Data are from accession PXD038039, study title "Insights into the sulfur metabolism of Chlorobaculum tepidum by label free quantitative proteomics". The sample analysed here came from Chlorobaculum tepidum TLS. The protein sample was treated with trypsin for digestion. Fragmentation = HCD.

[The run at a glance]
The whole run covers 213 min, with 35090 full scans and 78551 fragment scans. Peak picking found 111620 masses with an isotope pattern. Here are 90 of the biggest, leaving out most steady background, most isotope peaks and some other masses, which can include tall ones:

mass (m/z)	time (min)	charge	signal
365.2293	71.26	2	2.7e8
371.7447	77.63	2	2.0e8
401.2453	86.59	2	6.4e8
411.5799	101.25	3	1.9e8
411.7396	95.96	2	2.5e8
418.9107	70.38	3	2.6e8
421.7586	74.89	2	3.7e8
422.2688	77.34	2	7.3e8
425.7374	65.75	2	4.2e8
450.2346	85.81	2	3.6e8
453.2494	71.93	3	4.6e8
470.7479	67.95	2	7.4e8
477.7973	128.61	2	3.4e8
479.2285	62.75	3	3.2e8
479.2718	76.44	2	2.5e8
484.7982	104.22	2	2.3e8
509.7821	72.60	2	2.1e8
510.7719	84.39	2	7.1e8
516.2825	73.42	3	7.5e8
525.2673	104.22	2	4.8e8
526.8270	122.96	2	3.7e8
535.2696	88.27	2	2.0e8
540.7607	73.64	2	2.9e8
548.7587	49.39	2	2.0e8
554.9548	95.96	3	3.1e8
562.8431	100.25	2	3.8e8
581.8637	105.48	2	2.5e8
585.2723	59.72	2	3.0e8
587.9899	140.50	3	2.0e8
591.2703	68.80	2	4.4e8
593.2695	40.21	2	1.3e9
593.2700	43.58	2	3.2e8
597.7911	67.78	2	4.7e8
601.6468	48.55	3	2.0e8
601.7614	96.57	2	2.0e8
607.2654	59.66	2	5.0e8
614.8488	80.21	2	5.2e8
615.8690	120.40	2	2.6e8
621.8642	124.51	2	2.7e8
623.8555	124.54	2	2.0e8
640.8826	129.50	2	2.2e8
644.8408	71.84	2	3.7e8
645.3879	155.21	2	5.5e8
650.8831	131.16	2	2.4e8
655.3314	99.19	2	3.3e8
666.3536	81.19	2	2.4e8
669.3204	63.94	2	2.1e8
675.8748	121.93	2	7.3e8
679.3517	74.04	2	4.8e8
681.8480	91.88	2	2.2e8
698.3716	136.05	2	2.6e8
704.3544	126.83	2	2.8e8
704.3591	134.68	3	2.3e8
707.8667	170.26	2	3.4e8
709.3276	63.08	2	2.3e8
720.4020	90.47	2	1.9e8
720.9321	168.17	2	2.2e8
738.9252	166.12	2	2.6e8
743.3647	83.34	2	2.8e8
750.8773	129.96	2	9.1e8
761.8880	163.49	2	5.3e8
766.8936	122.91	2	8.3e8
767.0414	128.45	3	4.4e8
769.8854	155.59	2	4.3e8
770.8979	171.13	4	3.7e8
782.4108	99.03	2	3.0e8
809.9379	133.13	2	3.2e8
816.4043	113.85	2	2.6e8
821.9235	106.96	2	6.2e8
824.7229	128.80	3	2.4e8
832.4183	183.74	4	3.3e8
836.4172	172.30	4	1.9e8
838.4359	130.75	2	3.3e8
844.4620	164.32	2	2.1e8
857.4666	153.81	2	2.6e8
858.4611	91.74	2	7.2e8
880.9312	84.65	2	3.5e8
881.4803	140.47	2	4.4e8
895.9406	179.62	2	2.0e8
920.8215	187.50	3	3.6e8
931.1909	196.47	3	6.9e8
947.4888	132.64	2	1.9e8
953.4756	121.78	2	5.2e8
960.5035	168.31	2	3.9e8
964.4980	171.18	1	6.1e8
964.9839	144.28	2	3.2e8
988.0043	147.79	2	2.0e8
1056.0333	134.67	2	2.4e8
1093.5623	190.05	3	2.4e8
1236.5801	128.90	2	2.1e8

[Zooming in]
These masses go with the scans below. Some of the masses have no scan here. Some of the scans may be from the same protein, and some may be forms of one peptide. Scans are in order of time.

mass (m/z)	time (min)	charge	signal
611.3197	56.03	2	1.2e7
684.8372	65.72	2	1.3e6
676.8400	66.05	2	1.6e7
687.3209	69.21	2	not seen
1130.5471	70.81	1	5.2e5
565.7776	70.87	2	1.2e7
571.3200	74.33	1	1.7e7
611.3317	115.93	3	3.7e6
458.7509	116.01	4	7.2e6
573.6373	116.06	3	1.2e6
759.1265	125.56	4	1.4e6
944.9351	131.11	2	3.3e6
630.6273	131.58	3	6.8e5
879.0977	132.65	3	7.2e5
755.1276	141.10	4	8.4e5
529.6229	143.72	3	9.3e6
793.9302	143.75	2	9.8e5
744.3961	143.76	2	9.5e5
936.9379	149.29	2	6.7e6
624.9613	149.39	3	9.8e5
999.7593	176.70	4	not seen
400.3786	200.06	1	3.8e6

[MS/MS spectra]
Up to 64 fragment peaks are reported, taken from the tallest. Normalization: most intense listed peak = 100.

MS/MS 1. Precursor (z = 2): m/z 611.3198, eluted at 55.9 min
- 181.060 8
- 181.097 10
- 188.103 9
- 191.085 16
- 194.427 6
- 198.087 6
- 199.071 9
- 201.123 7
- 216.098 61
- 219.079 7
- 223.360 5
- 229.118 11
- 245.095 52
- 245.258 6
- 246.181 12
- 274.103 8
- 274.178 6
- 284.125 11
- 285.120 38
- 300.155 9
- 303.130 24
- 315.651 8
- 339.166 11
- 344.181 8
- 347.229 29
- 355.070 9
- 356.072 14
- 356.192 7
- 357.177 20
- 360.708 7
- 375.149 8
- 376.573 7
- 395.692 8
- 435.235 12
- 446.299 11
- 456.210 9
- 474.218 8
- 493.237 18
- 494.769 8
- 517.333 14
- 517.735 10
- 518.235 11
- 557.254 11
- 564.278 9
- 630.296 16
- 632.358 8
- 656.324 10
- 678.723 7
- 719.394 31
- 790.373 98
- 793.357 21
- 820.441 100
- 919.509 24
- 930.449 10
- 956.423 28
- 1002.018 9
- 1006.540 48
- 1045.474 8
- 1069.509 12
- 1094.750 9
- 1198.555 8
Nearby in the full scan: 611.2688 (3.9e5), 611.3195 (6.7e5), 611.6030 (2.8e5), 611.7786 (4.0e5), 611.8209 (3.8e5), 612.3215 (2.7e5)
Peptide: TNSVTSDAVTVK, high
Identified fragments:
ion	m/z
a2	188.10
b2-18	198.09
b2-17	199.07
VT internal	201.12
b2	216.10
y2	246.18
SDA internal	274.10
b3-18	285.12
b3	303.13
y3	347.23
TSDA internal	375.15
y4	446.30
y10-18^2+	494.77
y5	517.33
y6	632.36
y7	719.39
y8	820.44
y9	919.51
y10	1006.54

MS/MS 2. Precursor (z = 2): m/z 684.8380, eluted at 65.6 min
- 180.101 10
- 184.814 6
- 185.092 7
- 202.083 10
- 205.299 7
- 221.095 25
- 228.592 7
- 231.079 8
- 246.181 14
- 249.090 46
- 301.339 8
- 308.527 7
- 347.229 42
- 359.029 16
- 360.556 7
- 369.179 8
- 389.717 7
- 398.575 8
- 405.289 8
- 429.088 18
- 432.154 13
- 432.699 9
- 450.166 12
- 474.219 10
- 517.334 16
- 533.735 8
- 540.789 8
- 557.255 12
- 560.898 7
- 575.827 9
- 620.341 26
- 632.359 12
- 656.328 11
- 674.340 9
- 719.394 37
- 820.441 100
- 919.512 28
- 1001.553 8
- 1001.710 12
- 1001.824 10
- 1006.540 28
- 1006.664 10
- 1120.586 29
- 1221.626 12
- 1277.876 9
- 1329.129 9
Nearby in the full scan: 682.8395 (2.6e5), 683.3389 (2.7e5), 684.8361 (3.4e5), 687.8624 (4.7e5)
Compared with scan 1, this peptide measures about 147.04 Da heavier. Recurring here: that scan's y2, y3, y5, y6, y7, y8, y9 and y10. Shifted by that mass: scan 1's b3 to 450.17 (b4 here).
Peptide: M[+15.9949]TNSVTSDAVTVK, high
Identified fragments:
ion	m/z
b2-64	185.09
NS internal	202.08
a2	221.10
b2-18	231.08
y2	246.18
b2	249.09
y3	347.23
b4-18	432.15
b4	450.17
y5	517.33
y6	632.36
y7	719.39
y8	820.44
y9	919.51
y10	1006.54
y11	1120.59
y12	1221.63

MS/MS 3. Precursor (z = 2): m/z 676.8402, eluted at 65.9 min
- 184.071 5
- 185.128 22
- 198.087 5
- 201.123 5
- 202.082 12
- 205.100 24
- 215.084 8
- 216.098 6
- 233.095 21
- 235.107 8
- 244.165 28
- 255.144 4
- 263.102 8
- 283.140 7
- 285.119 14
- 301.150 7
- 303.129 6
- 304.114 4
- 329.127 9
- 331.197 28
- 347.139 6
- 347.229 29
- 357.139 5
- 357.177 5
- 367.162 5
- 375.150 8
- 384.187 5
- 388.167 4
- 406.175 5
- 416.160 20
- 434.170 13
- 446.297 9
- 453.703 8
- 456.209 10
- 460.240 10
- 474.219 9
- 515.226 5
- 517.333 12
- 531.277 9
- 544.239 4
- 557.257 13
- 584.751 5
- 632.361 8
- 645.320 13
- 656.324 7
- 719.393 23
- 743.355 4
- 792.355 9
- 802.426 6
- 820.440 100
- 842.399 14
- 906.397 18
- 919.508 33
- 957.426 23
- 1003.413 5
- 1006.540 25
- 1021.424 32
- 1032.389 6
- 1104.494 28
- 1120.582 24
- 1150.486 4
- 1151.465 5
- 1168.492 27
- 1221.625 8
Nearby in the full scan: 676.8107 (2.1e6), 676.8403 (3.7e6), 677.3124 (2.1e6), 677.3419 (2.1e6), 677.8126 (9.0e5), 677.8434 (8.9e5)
Relative to scan 2, the neutral mass is about 16.00 Da lighter. The peaks in common include that scan's y5, y6, y7, y8, y9, y10, y11 and y12. Moved by the same mass: scan 2's b2 to 233.10, b4 to 434.17.
Peptide: MTNSVTSDAVTVK, high
Identified fragments:
ion	m/z
NS-18 internal	184.07
TN-18 internal	198.09
VT internal	201.12
NS internal	202.08
a2	205.10
b2-18	215.08
TN internal	216.10
b2	233.10
NSV-18 internal	283.14
TNS-18 internal	285.12
NSV internal	301.15
TNS internal	303.13
TSD internal	304.11
b3-18	329.13
b3	347.14
y3	347.23
TSDA internal	375.15
a4	406.18
b4-18	416.16
b4	434.17
y4	446.30
b5-18	515.23
y5	517.33
y6	632.36
y7	719.39
y8-18	802.43
y8	820.44
y9	919.51
y10	1006.54
y11	1120.58
y12	1221.63

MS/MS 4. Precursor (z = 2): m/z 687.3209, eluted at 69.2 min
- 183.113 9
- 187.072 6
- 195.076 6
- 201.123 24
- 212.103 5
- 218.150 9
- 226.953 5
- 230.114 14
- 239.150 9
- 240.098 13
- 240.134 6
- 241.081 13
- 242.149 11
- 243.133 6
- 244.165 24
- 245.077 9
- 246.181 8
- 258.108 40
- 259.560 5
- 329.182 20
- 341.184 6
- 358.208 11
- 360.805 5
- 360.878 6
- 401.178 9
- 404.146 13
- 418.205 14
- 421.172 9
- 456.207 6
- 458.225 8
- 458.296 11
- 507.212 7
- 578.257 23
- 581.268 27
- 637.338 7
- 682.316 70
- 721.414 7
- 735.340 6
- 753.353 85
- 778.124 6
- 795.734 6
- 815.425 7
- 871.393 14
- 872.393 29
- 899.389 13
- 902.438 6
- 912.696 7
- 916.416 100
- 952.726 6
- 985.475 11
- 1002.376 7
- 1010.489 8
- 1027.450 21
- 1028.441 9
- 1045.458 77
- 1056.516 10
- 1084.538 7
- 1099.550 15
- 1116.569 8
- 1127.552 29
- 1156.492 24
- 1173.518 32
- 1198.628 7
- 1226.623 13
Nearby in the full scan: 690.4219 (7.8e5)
Peptide: SLQEYATYRDQ, high
Identified fragments:
ion	m/z
b2-18	183.11
b2	201.12
QE-28 internal	230.11
QE-18 internal	240.10
LQ internal	242.15
y2-17	245.08
QE internal	258.11
b3	329.18
y3-17	401.18
y3	418.21
QEY internal	421.17
b4	458.23
y9-18^2+	578.26
y4	581.27
y5	682.32
y6-18	735.34
y6	753.35
y7-17	899.39
y7	916.42
y8-18	1027.45
y8-17	1028.44
y8	1045.46
y9-17	1156.49
y9	1173.52

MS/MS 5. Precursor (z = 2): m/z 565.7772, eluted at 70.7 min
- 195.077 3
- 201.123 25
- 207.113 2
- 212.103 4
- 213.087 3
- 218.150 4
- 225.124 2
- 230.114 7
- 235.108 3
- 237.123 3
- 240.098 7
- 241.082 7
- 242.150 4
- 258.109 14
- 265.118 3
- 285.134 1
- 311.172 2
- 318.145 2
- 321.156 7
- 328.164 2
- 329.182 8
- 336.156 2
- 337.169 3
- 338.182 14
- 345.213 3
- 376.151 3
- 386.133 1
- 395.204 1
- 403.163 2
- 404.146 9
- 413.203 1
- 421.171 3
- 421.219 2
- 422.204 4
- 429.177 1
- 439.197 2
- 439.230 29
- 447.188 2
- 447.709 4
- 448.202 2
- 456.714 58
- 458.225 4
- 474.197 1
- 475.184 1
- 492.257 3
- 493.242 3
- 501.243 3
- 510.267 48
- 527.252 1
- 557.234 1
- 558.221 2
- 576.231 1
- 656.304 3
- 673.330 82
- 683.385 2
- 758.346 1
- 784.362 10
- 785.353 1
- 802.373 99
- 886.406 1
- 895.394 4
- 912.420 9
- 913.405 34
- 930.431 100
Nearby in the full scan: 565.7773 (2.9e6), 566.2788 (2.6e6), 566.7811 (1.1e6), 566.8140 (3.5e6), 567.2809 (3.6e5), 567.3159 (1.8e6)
Compared with scan 4, the neutral mass is about 243.09 Da lighter. The peaks in common include scan 4's b2, b3 and b4. Shifted by that mass: scan 4's y4 to 338.18 (y2 here), y5 to 439.23 (y3 here), y6 to 510.27 (y4 here), y7 to 673.33 (y5 here), y8 to 802.37 (y6 here).
Peptide: SLQEYATYR, high
Identified fragments:
ion	m/z
b2	201.12
YA-28 internal	207.11
QE-28 internal	230.11
YA internal	235.11
TY-28 internal	237.12
QE-18 internal	240.10
LQ internal	242.15
QE internal	258.11
TY internal	265.12
b3-18	311.17
YAT-18 internal	318.15
y2-17	321.16
y5-18^2+	328.16
b3	329.18
YAT internal	336.16
y5^2+	337.17
y2	338.18
QEY-18 internal	403.16
QEY internal	421.17
y3-18	421.22
y3-17	422.20
y3	439.23
y7-18^2+	456.71
b4	458.23
y4-18	492.26
y4-17	493.24
y4	510.27
y5-17	656.30
y5	673.33
y6-18	784.36
y6-17	785.35
y6	802.37
y7-18	912.42
y7-17	913.41
y7	930.43

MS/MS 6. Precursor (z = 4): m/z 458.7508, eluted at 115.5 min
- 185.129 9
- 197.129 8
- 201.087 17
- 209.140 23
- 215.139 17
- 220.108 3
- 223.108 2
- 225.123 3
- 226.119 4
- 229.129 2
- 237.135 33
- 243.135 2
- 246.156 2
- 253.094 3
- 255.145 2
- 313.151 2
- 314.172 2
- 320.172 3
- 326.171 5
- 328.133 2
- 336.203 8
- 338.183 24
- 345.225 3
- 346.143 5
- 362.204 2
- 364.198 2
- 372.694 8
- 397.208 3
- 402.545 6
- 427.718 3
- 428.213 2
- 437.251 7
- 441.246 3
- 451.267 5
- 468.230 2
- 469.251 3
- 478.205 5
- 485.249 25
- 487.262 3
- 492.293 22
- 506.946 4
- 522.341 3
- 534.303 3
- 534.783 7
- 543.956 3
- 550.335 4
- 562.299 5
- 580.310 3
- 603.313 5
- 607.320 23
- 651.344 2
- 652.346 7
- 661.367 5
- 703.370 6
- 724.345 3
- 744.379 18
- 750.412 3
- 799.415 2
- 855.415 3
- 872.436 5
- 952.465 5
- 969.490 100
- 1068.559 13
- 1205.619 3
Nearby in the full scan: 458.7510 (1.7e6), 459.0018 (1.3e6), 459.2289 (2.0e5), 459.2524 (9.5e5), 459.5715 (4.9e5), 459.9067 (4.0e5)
Peptide: LAEITVHVPQHDFVAR, high
Identified fragments:
ion	m/z
b2	185.13
VP internal	197.13
AE internal	201.09
VH-28 internal	209.14
IT internal	215.14
EI-18 internal	225.12
PQ internal	226.12
y2-17	229.13
VH internal	237.14
EI internal	243.14
y2	246.16
HD internal	253.09
b3	314.17
TVH-18 internal	320.17
VHV internal	336.20
TVH internal	338.18
y3	345.23
y6^2+	372.69
y10^3+	402.55
y7-18^2+	427.72
y7-17^2+	428.21
TVHV internal	437.25
ITVH internal	451.27
y12^3+	469.25
PQHD internal	478.21
y8^2+	485.25
y4	492.29
y13^3+	506.95
y9^2+	534.78
y10^2+	603.31
y5	607.32
y12^2+	703.37
PQHDFV internal	724.35
y6	744.38
y7-17	855.42
y7	872.44
y8-17	952.47
y8	969.49
y9	1068.56
y10	1205.62

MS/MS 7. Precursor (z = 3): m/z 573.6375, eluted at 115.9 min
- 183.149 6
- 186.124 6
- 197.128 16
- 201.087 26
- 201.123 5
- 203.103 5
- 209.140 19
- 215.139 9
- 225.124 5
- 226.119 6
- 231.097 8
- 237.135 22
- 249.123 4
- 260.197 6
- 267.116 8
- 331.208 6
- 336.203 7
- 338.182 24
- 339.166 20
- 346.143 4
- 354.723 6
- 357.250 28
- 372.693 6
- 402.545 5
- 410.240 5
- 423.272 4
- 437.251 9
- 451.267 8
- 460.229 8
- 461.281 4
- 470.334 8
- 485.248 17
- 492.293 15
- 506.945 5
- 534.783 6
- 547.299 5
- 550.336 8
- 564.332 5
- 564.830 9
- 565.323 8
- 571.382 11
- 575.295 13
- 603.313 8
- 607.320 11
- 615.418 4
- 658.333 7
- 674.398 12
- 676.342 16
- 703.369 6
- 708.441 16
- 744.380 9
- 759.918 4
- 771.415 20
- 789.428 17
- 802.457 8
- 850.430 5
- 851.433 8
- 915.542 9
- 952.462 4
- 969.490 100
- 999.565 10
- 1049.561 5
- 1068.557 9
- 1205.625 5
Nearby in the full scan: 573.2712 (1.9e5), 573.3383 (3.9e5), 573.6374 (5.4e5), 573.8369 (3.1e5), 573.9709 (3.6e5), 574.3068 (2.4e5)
Compared with scan 6, the neutral mass is about 113.08 Da lighter. The peaks in common include scan 6's y8, y8^2+, y9, y9^2+, y10, y10^2+, y12^2+ and y13^3+. Moved by the same mass: that scan's b3 to 201.09 (b2 here).
Peptide: AEITVHVPQHDFVAR, high
Identified fragments:
ion	m/z
b2	201.09
VHV internal	336.20
TVH internal	338.18
y6^2+	372.69
TVHV internal	437.25
ITVH internal	451.27
y8^2+	485.25
y4	492.29
y13^3+	506.95
y9^2+	534.78
y10^2+	603.31
y5	607.32
y12^2+	703.37
y6	744.38
y13^2+	759.92
y8-17	952.46
y8	969.49
y9	1068.56
y10	1205.63

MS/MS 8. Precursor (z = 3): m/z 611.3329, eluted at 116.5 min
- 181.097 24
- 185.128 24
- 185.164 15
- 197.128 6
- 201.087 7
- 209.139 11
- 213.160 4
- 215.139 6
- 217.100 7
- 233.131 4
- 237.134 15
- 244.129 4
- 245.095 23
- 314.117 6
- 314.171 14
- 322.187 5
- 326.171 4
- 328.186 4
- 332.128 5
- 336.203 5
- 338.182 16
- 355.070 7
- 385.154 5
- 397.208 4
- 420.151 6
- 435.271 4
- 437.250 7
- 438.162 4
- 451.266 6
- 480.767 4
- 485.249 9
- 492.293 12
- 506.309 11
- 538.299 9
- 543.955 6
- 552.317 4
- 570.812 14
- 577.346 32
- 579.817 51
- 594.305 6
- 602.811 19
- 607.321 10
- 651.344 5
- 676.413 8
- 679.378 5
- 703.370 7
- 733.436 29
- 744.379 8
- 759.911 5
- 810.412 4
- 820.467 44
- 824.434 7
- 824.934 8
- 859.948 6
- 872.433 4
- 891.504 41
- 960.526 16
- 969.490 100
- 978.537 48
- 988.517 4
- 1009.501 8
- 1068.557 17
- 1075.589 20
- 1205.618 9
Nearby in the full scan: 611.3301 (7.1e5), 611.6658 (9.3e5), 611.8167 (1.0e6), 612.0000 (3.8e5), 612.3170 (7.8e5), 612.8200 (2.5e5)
Same neutral mass as scan 6, in a different charge state. Shared peaks include scan 6's y5, y6, y7, y8, y8^2+, y9, y10 and y12^2+.
Peptide: LAEITVHVPQHDFVAR, high
Identified fragments:
ion	m/z
b2	185.13
b3	314.17
VHV internal	336.20
TVH internal	338.18
TVHV internal	437.25
ITVH internal	451.27
y8^2+	485.25
y4	492.29
y10-18^2+	594.31
y5	607.32
y12^2+	703.37
y6	744.38
y13^2+	759.91
y14^2+	824.43
y14^2+ M+1	824.93
y15^2+	859.95
y7	872.43
y8	969.49
y9	1068.56
y10	1205.62
Likely interfering peptide: M[+15.9949]PSASGVAAIFR (2+), giving b2 245.10, y2 322.19, b3 332.13, y3 435.27, y4 506.31, y5 577.35, y6 676.41, y7 733.44, y8 820.47, y9 891.50, y10 978.54, y11 1075.59

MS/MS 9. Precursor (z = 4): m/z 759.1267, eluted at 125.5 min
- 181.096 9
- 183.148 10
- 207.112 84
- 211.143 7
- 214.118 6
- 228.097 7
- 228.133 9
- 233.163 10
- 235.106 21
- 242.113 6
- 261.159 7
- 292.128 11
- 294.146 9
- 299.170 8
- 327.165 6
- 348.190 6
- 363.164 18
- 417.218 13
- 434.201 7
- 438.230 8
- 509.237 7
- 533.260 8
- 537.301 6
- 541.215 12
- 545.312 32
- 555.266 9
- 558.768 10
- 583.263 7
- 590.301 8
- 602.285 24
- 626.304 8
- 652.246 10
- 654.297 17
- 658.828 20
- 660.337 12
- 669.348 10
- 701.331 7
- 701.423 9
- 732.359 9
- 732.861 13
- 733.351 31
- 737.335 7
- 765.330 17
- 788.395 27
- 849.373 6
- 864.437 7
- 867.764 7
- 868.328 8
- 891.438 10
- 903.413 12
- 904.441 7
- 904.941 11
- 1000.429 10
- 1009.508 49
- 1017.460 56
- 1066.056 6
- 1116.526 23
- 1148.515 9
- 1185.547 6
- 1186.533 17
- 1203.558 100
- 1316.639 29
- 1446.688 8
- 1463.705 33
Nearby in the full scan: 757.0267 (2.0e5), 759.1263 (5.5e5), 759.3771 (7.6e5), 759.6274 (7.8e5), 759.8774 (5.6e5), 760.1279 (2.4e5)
Peptide: AYQAANM[+15.9949]HLPLSGTVFISVNDQDKNQR, high
Identified fragments:
ion	m/z
LP-28 internal	183.15
a2	207.11
LP internal	211.14
VN internal	214.12
FI-28 internal	233.16
b2	235.11
FI internal	261.16
YQ internal	292.13
TVF internal	348.19
b3	363.16
y3	417.22
b4	434.20
y8^2+	509.24
y4	545.31
y9^2+	558.77
y10^2+	602.29
y11^2+	658.83
y5	660.34
y12^2+	732.36
y12^2+ M+1	732.86
y6	788.40
y7	903.41
y16^2+	904.44
y16^2+ M+1	904.94
y8-17	1000.43
y18^2+	1009.51
y8	1017.46
y19^2+	1066.06
y9	1116.53
y10-18	1185.55
y10-17	1186.53
y10	1203.56
y11	1316.64
y12-17	1446.69
y12	1463.71

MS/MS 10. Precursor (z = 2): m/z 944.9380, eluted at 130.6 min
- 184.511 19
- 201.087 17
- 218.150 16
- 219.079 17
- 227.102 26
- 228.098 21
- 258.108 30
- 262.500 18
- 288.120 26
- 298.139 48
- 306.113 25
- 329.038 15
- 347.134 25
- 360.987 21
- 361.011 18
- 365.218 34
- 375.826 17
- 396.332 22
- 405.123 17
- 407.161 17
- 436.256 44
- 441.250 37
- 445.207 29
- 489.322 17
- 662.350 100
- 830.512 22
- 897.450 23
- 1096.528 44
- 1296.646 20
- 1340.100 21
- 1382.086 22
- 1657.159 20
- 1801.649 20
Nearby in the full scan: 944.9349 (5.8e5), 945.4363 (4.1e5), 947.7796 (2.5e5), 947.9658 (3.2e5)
Peptide: STGEAM[+15.9949]SLAESFPEAFAK, fairly high
Identified fragments:
ion	m/z
y2	218.15
b3-18	228.10
GEA internal	258.11
TGE internal	288.12
PEA internal	298.14
AM[+15.9949]S internal	306.11
y3	365.22
y4	436.26
FPEA internal	445.21
y6	662.35
y10	1096.53
y12	1296.65

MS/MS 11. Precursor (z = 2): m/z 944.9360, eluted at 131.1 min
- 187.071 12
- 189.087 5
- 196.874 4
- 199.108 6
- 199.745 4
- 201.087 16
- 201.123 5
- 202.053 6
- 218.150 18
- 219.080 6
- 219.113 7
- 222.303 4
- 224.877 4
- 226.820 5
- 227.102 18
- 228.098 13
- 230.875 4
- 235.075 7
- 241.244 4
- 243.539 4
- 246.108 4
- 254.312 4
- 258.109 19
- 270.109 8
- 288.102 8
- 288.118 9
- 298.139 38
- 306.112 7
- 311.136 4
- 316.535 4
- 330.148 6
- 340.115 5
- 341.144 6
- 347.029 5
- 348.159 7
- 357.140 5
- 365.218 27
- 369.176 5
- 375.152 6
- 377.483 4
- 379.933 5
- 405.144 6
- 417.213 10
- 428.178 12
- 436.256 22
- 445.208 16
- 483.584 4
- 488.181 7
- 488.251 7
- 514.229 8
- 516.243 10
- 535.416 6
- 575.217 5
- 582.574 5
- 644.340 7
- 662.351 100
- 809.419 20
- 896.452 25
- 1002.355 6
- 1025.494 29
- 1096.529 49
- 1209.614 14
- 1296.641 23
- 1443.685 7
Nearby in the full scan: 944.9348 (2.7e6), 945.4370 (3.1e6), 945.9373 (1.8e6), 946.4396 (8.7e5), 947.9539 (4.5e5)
Same precursor as scan 10. The peaks in common include scan 10's y2, y3, y4, y6, y10 and y12.
Peptide: STGEAM[+15.9949]SLAESFPEAFAK, high
Identified fragments:
ion	m/z
GE internal	187.07
b2	189.09
PE-28 internal	199.11
EA internal	201.09
y2-17	201.12
y2	218.15
AM[+15.9949] internal	219.08
AF internal	219.11
PE internal	227.10
b3-18	228.10
M[+15.9949]S internal	235.08
b3	246.11
GEA internal	258.11
TGE-18 internal	270.11
AM[+15.9949]S-18 internal	288.10
TGE internal	288.12
PEA internal	298.14
AM[+15.9949]S internal	306.11
M[+15.9949]SL-18 internal	330.15
M[+15.9949]SL internal	348.16
b4-18	357.14
y3	365.22
b4	375.15
GEAM[+15.9949] internal	405.14
b5-18	428.18
y4	436.26
FPEA internal	445.21
PEAFA internal	516.24
b6-18	575.22
y6-18	644.34
y6	662.35
y7	809.42
y8	896.45
y9	1025.49
y10	1096.53
y11	1209.61
y12	1296.64
y13	1443.69

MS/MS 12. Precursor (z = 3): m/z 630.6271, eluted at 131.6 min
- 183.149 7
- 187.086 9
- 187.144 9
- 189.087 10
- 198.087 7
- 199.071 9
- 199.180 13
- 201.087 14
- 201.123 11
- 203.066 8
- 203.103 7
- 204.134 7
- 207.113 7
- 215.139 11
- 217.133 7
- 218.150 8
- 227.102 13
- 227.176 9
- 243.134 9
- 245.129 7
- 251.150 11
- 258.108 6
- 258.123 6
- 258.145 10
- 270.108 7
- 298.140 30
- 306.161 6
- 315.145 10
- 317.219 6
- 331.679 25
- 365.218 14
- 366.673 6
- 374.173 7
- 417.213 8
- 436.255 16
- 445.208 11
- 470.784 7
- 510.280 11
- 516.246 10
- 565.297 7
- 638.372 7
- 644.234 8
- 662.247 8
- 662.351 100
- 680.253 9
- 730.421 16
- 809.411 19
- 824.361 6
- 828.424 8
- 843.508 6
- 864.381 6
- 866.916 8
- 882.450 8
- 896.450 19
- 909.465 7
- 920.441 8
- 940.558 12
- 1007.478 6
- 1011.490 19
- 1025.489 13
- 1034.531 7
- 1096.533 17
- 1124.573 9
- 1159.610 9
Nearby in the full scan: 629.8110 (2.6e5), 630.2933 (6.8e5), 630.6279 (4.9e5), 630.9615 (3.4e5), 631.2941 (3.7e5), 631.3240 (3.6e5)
Peptide: STGEAM[+15.9949]SLAESFPEAFAK at M+1, high
Identified fragments:
ion	m/z
b2	189.09
y2-17	201.12
y2	218.15
GEA internal	258.11
PEA internal	298.14
y6^2+	331.68
y3	365.22
FPE internal	374.17
y4	436.26
FPEA internal	445.21
PEAFA internal	516.25
y5	565.30
b7-18	662.25
y6	662.35
b7	680.25
y7	809.41
b9	864.38
y8	896.45
y9-18	1007.48
y9	1025.49
y10	1096.53

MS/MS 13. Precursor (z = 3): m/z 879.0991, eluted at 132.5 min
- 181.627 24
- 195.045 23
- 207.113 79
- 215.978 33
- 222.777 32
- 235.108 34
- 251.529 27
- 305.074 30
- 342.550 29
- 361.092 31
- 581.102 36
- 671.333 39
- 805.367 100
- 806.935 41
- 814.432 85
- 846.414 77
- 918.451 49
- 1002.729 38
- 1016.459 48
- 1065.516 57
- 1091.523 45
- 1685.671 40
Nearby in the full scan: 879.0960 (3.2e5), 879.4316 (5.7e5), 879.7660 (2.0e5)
Against scan 9, the neutral mass is about 398.20 Da lighter. The peaks in common include that scan's b2. Moved by the same mass: scan 9's y10 to 805.37 (y7 here), y11 to 918.45 (y8 here), y12 to 1065.52 (y9 here).
Peptide: AYQAANM[+15.9949]HLPLSGTVFISVNDQDK, low
Identified fragments:
ion	m/z
a2	207.11
b2	235.11
y7	805.37
y8	918.45
b9	1016.46
y9	1065.52

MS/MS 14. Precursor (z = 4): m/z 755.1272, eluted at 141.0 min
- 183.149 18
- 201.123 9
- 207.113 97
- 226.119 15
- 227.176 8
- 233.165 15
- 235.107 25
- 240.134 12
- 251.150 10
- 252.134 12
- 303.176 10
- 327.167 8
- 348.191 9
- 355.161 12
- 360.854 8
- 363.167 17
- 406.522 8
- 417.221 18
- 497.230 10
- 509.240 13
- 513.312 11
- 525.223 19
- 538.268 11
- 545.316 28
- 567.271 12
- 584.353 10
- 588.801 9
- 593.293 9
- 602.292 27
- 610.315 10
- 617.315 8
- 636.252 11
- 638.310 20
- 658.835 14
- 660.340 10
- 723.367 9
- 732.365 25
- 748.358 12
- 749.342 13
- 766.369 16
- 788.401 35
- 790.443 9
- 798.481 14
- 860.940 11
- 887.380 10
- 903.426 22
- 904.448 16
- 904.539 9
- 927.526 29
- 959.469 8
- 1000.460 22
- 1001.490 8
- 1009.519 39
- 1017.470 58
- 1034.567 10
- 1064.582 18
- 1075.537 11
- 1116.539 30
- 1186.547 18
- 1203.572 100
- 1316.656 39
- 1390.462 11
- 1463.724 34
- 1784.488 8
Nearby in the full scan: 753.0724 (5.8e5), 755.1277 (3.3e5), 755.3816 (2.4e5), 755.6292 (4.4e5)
Compared with scan 9, the neutral mass is about 16.00 Da lighter. Shared peaks include that scan's y10, y10^2+, y11, y11^2+, y12, y12^2+, y16^2+ and y18^2+.
Peptide: AYQAANMHLPLSGTVFISVNDQDKNQR, high
Identified fragments:
ion	m/z
LS internal	201.12
a2	207.11
b2	235.11
HL internal	251.15
y2	303.18
TVF internal	348.19
b3	363.17
y3	417.22
y8^2+	509.24
y4	545.32
y10^2+	602.29
y11^2+	658.84
y5	660.34
y12-18^2+	723.37
y12^2+	732.37
y6	788.40
y15^2+	860.94
b8	887.38
y7	903.43
y16^2+	904.45
b9	1000.46
y18^2+	1009.52
y8	1017.47
y9	1116.54
y10-17	1186.55
y10	1203.57
y11	1316.66
y12	1463.72

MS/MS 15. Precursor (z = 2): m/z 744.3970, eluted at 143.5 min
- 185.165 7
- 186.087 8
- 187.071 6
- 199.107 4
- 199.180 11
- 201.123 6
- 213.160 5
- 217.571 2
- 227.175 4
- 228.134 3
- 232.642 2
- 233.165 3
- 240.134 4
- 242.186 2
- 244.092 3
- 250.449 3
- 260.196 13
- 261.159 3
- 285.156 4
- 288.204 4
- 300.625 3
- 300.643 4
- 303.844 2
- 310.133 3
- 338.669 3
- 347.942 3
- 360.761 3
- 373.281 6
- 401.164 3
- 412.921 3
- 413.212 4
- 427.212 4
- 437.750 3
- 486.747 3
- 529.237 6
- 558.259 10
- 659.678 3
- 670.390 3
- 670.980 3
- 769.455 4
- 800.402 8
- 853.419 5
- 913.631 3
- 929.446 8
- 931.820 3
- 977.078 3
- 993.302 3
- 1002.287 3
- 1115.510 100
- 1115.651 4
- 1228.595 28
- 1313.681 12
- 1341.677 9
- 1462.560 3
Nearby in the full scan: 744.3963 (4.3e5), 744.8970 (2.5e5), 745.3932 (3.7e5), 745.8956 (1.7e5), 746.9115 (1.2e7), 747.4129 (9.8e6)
Peptide: GEEGRPNIFDIIK, high
Identified fragments:
ion	m/z
b2	187.07
II-28 internal	199.18
II internal	227.18
NI internal	228.13
IF-28 internal	233.17
y2-18	242.19
y2	260.20
IF internal	261.16
y3	373.28
b8^2+	427.21
b5	529.24
b10^2+	558.26
b8	853.42
b10	1115.51
y9	1115.65
b11	1228.60
a12	1313.68
b12	1341.68

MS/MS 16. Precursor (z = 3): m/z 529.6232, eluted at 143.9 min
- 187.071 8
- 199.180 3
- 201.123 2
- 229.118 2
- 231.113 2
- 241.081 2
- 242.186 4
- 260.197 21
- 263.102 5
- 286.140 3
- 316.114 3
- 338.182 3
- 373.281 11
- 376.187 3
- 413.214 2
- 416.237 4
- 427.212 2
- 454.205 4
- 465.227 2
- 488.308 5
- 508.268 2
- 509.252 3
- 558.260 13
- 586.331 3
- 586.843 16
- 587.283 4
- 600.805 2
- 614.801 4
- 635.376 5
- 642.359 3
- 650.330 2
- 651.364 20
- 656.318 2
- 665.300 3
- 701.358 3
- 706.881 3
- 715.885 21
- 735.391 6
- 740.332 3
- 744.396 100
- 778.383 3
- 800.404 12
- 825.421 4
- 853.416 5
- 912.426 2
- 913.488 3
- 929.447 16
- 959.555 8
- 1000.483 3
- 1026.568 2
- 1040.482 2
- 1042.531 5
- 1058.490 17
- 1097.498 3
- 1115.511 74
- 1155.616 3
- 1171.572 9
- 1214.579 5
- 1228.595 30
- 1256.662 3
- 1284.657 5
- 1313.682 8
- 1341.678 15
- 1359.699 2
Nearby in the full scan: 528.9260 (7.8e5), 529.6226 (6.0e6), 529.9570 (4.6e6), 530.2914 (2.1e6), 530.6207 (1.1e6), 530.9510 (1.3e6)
Compared with scan 15, this peptide measures about 99.07 Da heavier. Recurring here: that scan's y2 and y3. Moved by the same mass: scan 15's b2 to 286.14 (b3 here), b10 to 1214.58 (b11 here).
Peptide: VGEEGRPNIFDIIK, high
Identified fragments:
ion	m/z
GE internal	187.07
DI-28 internal	201.12
DI internal	229.12
y2-18	242.19
y2	260.20
FD internal	263.10
b3	286.14
GEE internal	316.11
y3	373.28
IFD internal	376.19
y4	488.31
y10^2+	586.84
PNIFD internal	587.28
y5	635.38
y11-18^2+	642.36
y11^2+	651.36
y12-18^2+	706.88
y12^2+	715.89
y13-18^2+	735.39
y13^2+	744.40
y8	959.56
b11	1214.58

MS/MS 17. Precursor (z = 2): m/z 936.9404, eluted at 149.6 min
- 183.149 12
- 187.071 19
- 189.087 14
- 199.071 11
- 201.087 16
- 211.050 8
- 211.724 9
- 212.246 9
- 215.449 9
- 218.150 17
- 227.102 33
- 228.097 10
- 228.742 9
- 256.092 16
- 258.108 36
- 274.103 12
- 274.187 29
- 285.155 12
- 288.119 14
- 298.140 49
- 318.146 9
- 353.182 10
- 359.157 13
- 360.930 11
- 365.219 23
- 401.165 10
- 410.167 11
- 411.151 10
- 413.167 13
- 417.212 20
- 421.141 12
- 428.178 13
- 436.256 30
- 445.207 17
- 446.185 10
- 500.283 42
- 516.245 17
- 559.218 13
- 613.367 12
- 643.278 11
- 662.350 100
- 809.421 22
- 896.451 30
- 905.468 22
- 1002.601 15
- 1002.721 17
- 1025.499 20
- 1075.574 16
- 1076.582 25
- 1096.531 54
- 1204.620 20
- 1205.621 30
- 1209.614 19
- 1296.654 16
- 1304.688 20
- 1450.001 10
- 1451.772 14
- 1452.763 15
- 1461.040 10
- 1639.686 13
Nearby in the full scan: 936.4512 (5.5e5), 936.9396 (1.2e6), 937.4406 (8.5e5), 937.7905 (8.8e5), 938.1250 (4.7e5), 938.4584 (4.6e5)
Against scan 11, the neutral mass is about 15.99 Da lighter. Shared peaks include that scan's y4, y6, y7, y8, y9, y10, y11 and y12.
Peptide: STGEAMSLAESFPEAFAK, high
Identified fragments:
ion	m/z
b2	189.09
y2	218.15
b3-18	228.10
GEA internal	258.11
TGE internal	288.12
PEA internal	298.14
TGEA internal	359.16
y3	365.22
b5-18	428.18
y4	436.26
FPEA internal	445.21
b5	446.19
PEAFA internal	516.25
b6-18	559.22
y6	662.35
y7	809.42
y8	896.45
y9	1025.50
y10	1096.53
y11	1209.61
y12	1296.65

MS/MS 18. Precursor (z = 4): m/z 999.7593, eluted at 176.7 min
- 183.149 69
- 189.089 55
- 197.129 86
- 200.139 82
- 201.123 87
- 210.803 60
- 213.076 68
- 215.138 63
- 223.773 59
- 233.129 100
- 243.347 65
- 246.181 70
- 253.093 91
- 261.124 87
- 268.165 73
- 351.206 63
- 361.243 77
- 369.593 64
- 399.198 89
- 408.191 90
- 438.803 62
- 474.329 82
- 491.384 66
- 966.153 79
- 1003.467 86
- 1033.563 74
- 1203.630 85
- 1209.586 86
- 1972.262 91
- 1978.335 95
Peptide: none found

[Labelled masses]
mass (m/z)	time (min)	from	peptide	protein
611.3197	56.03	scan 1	TNSVTSDAVTVK	Ribosomal subunit interface protein (Q8KBZ6)
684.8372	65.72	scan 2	M[+15.9949]TNSVTSDAVTVK	Ribosomal subunit interface protein (Q8KBZ6)
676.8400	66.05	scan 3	MTNSVTSDAVTVK	Ribosomal subunit interface protein (Q8KBZ6)
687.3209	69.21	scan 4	SLQEYATYRDQ	carB2
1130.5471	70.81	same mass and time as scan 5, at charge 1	SLQEYATYR	carB2
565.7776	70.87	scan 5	SLQEYATYR	carB2
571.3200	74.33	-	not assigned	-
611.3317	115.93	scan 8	LAEITVHVPQHDFVAR	Ribosomal subunit interface protein (Q8KBZ6)
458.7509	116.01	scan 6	LAEITVHVPQHDFVAR	Ribosomal subunit interface protein (Q8KBZ6)
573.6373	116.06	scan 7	AEITVHVPQHDFVAR	Ribosomal subunit interface protein (Q8KBZ6)
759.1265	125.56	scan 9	AYQAANM[+15.9949]HLPLSGTVFISVNDQDKNQR	carB2
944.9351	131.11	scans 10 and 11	STGEAM[+15.9949]SLAESFPEAFAK	carB2
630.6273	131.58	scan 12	STGEAM[+15.9949]SLAESFPEAFAK at M+1	carB2
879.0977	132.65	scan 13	AYQAANM[+15.9949]HLPLSGTVFISVNDQDK (uncertain)	carB2, if the peptide is right
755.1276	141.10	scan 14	AYQAANMHLPLSGTVFISVNDQDKNQR	carB2
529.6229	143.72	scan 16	VGEEGRPNIFDIIK	carB2
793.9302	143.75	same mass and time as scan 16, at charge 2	VGEEGRPNIFDIIK	carB2
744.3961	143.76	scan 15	GEEGRPNIFDIIK	carB2
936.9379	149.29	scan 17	STGEAMSLAESFPEAFAK	carB2
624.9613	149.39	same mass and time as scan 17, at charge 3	STGEAMSLAESFPEAFAK	carB2
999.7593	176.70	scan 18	not assigned	-
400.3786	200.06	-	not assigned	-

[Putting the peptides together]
- Scans 1, 2, 3, 6, 7 and 8: 4 peptides of Ribosomal subunit interface protein (CT1634, Q8KBZ6). These scans cover residues 18-30 and 79-94 of its 125 residues.
- Scans 4, 5, 9, 10, 11, 12, 14, 15, 16 and 17: 6 peptides of Carbamoyl-phosphate synthase, large subunit (carB2, Q8KC34). These scans cover residues 453-497, 535-548 and 608-618 of its 618 residues. Scan 13 may belong here too.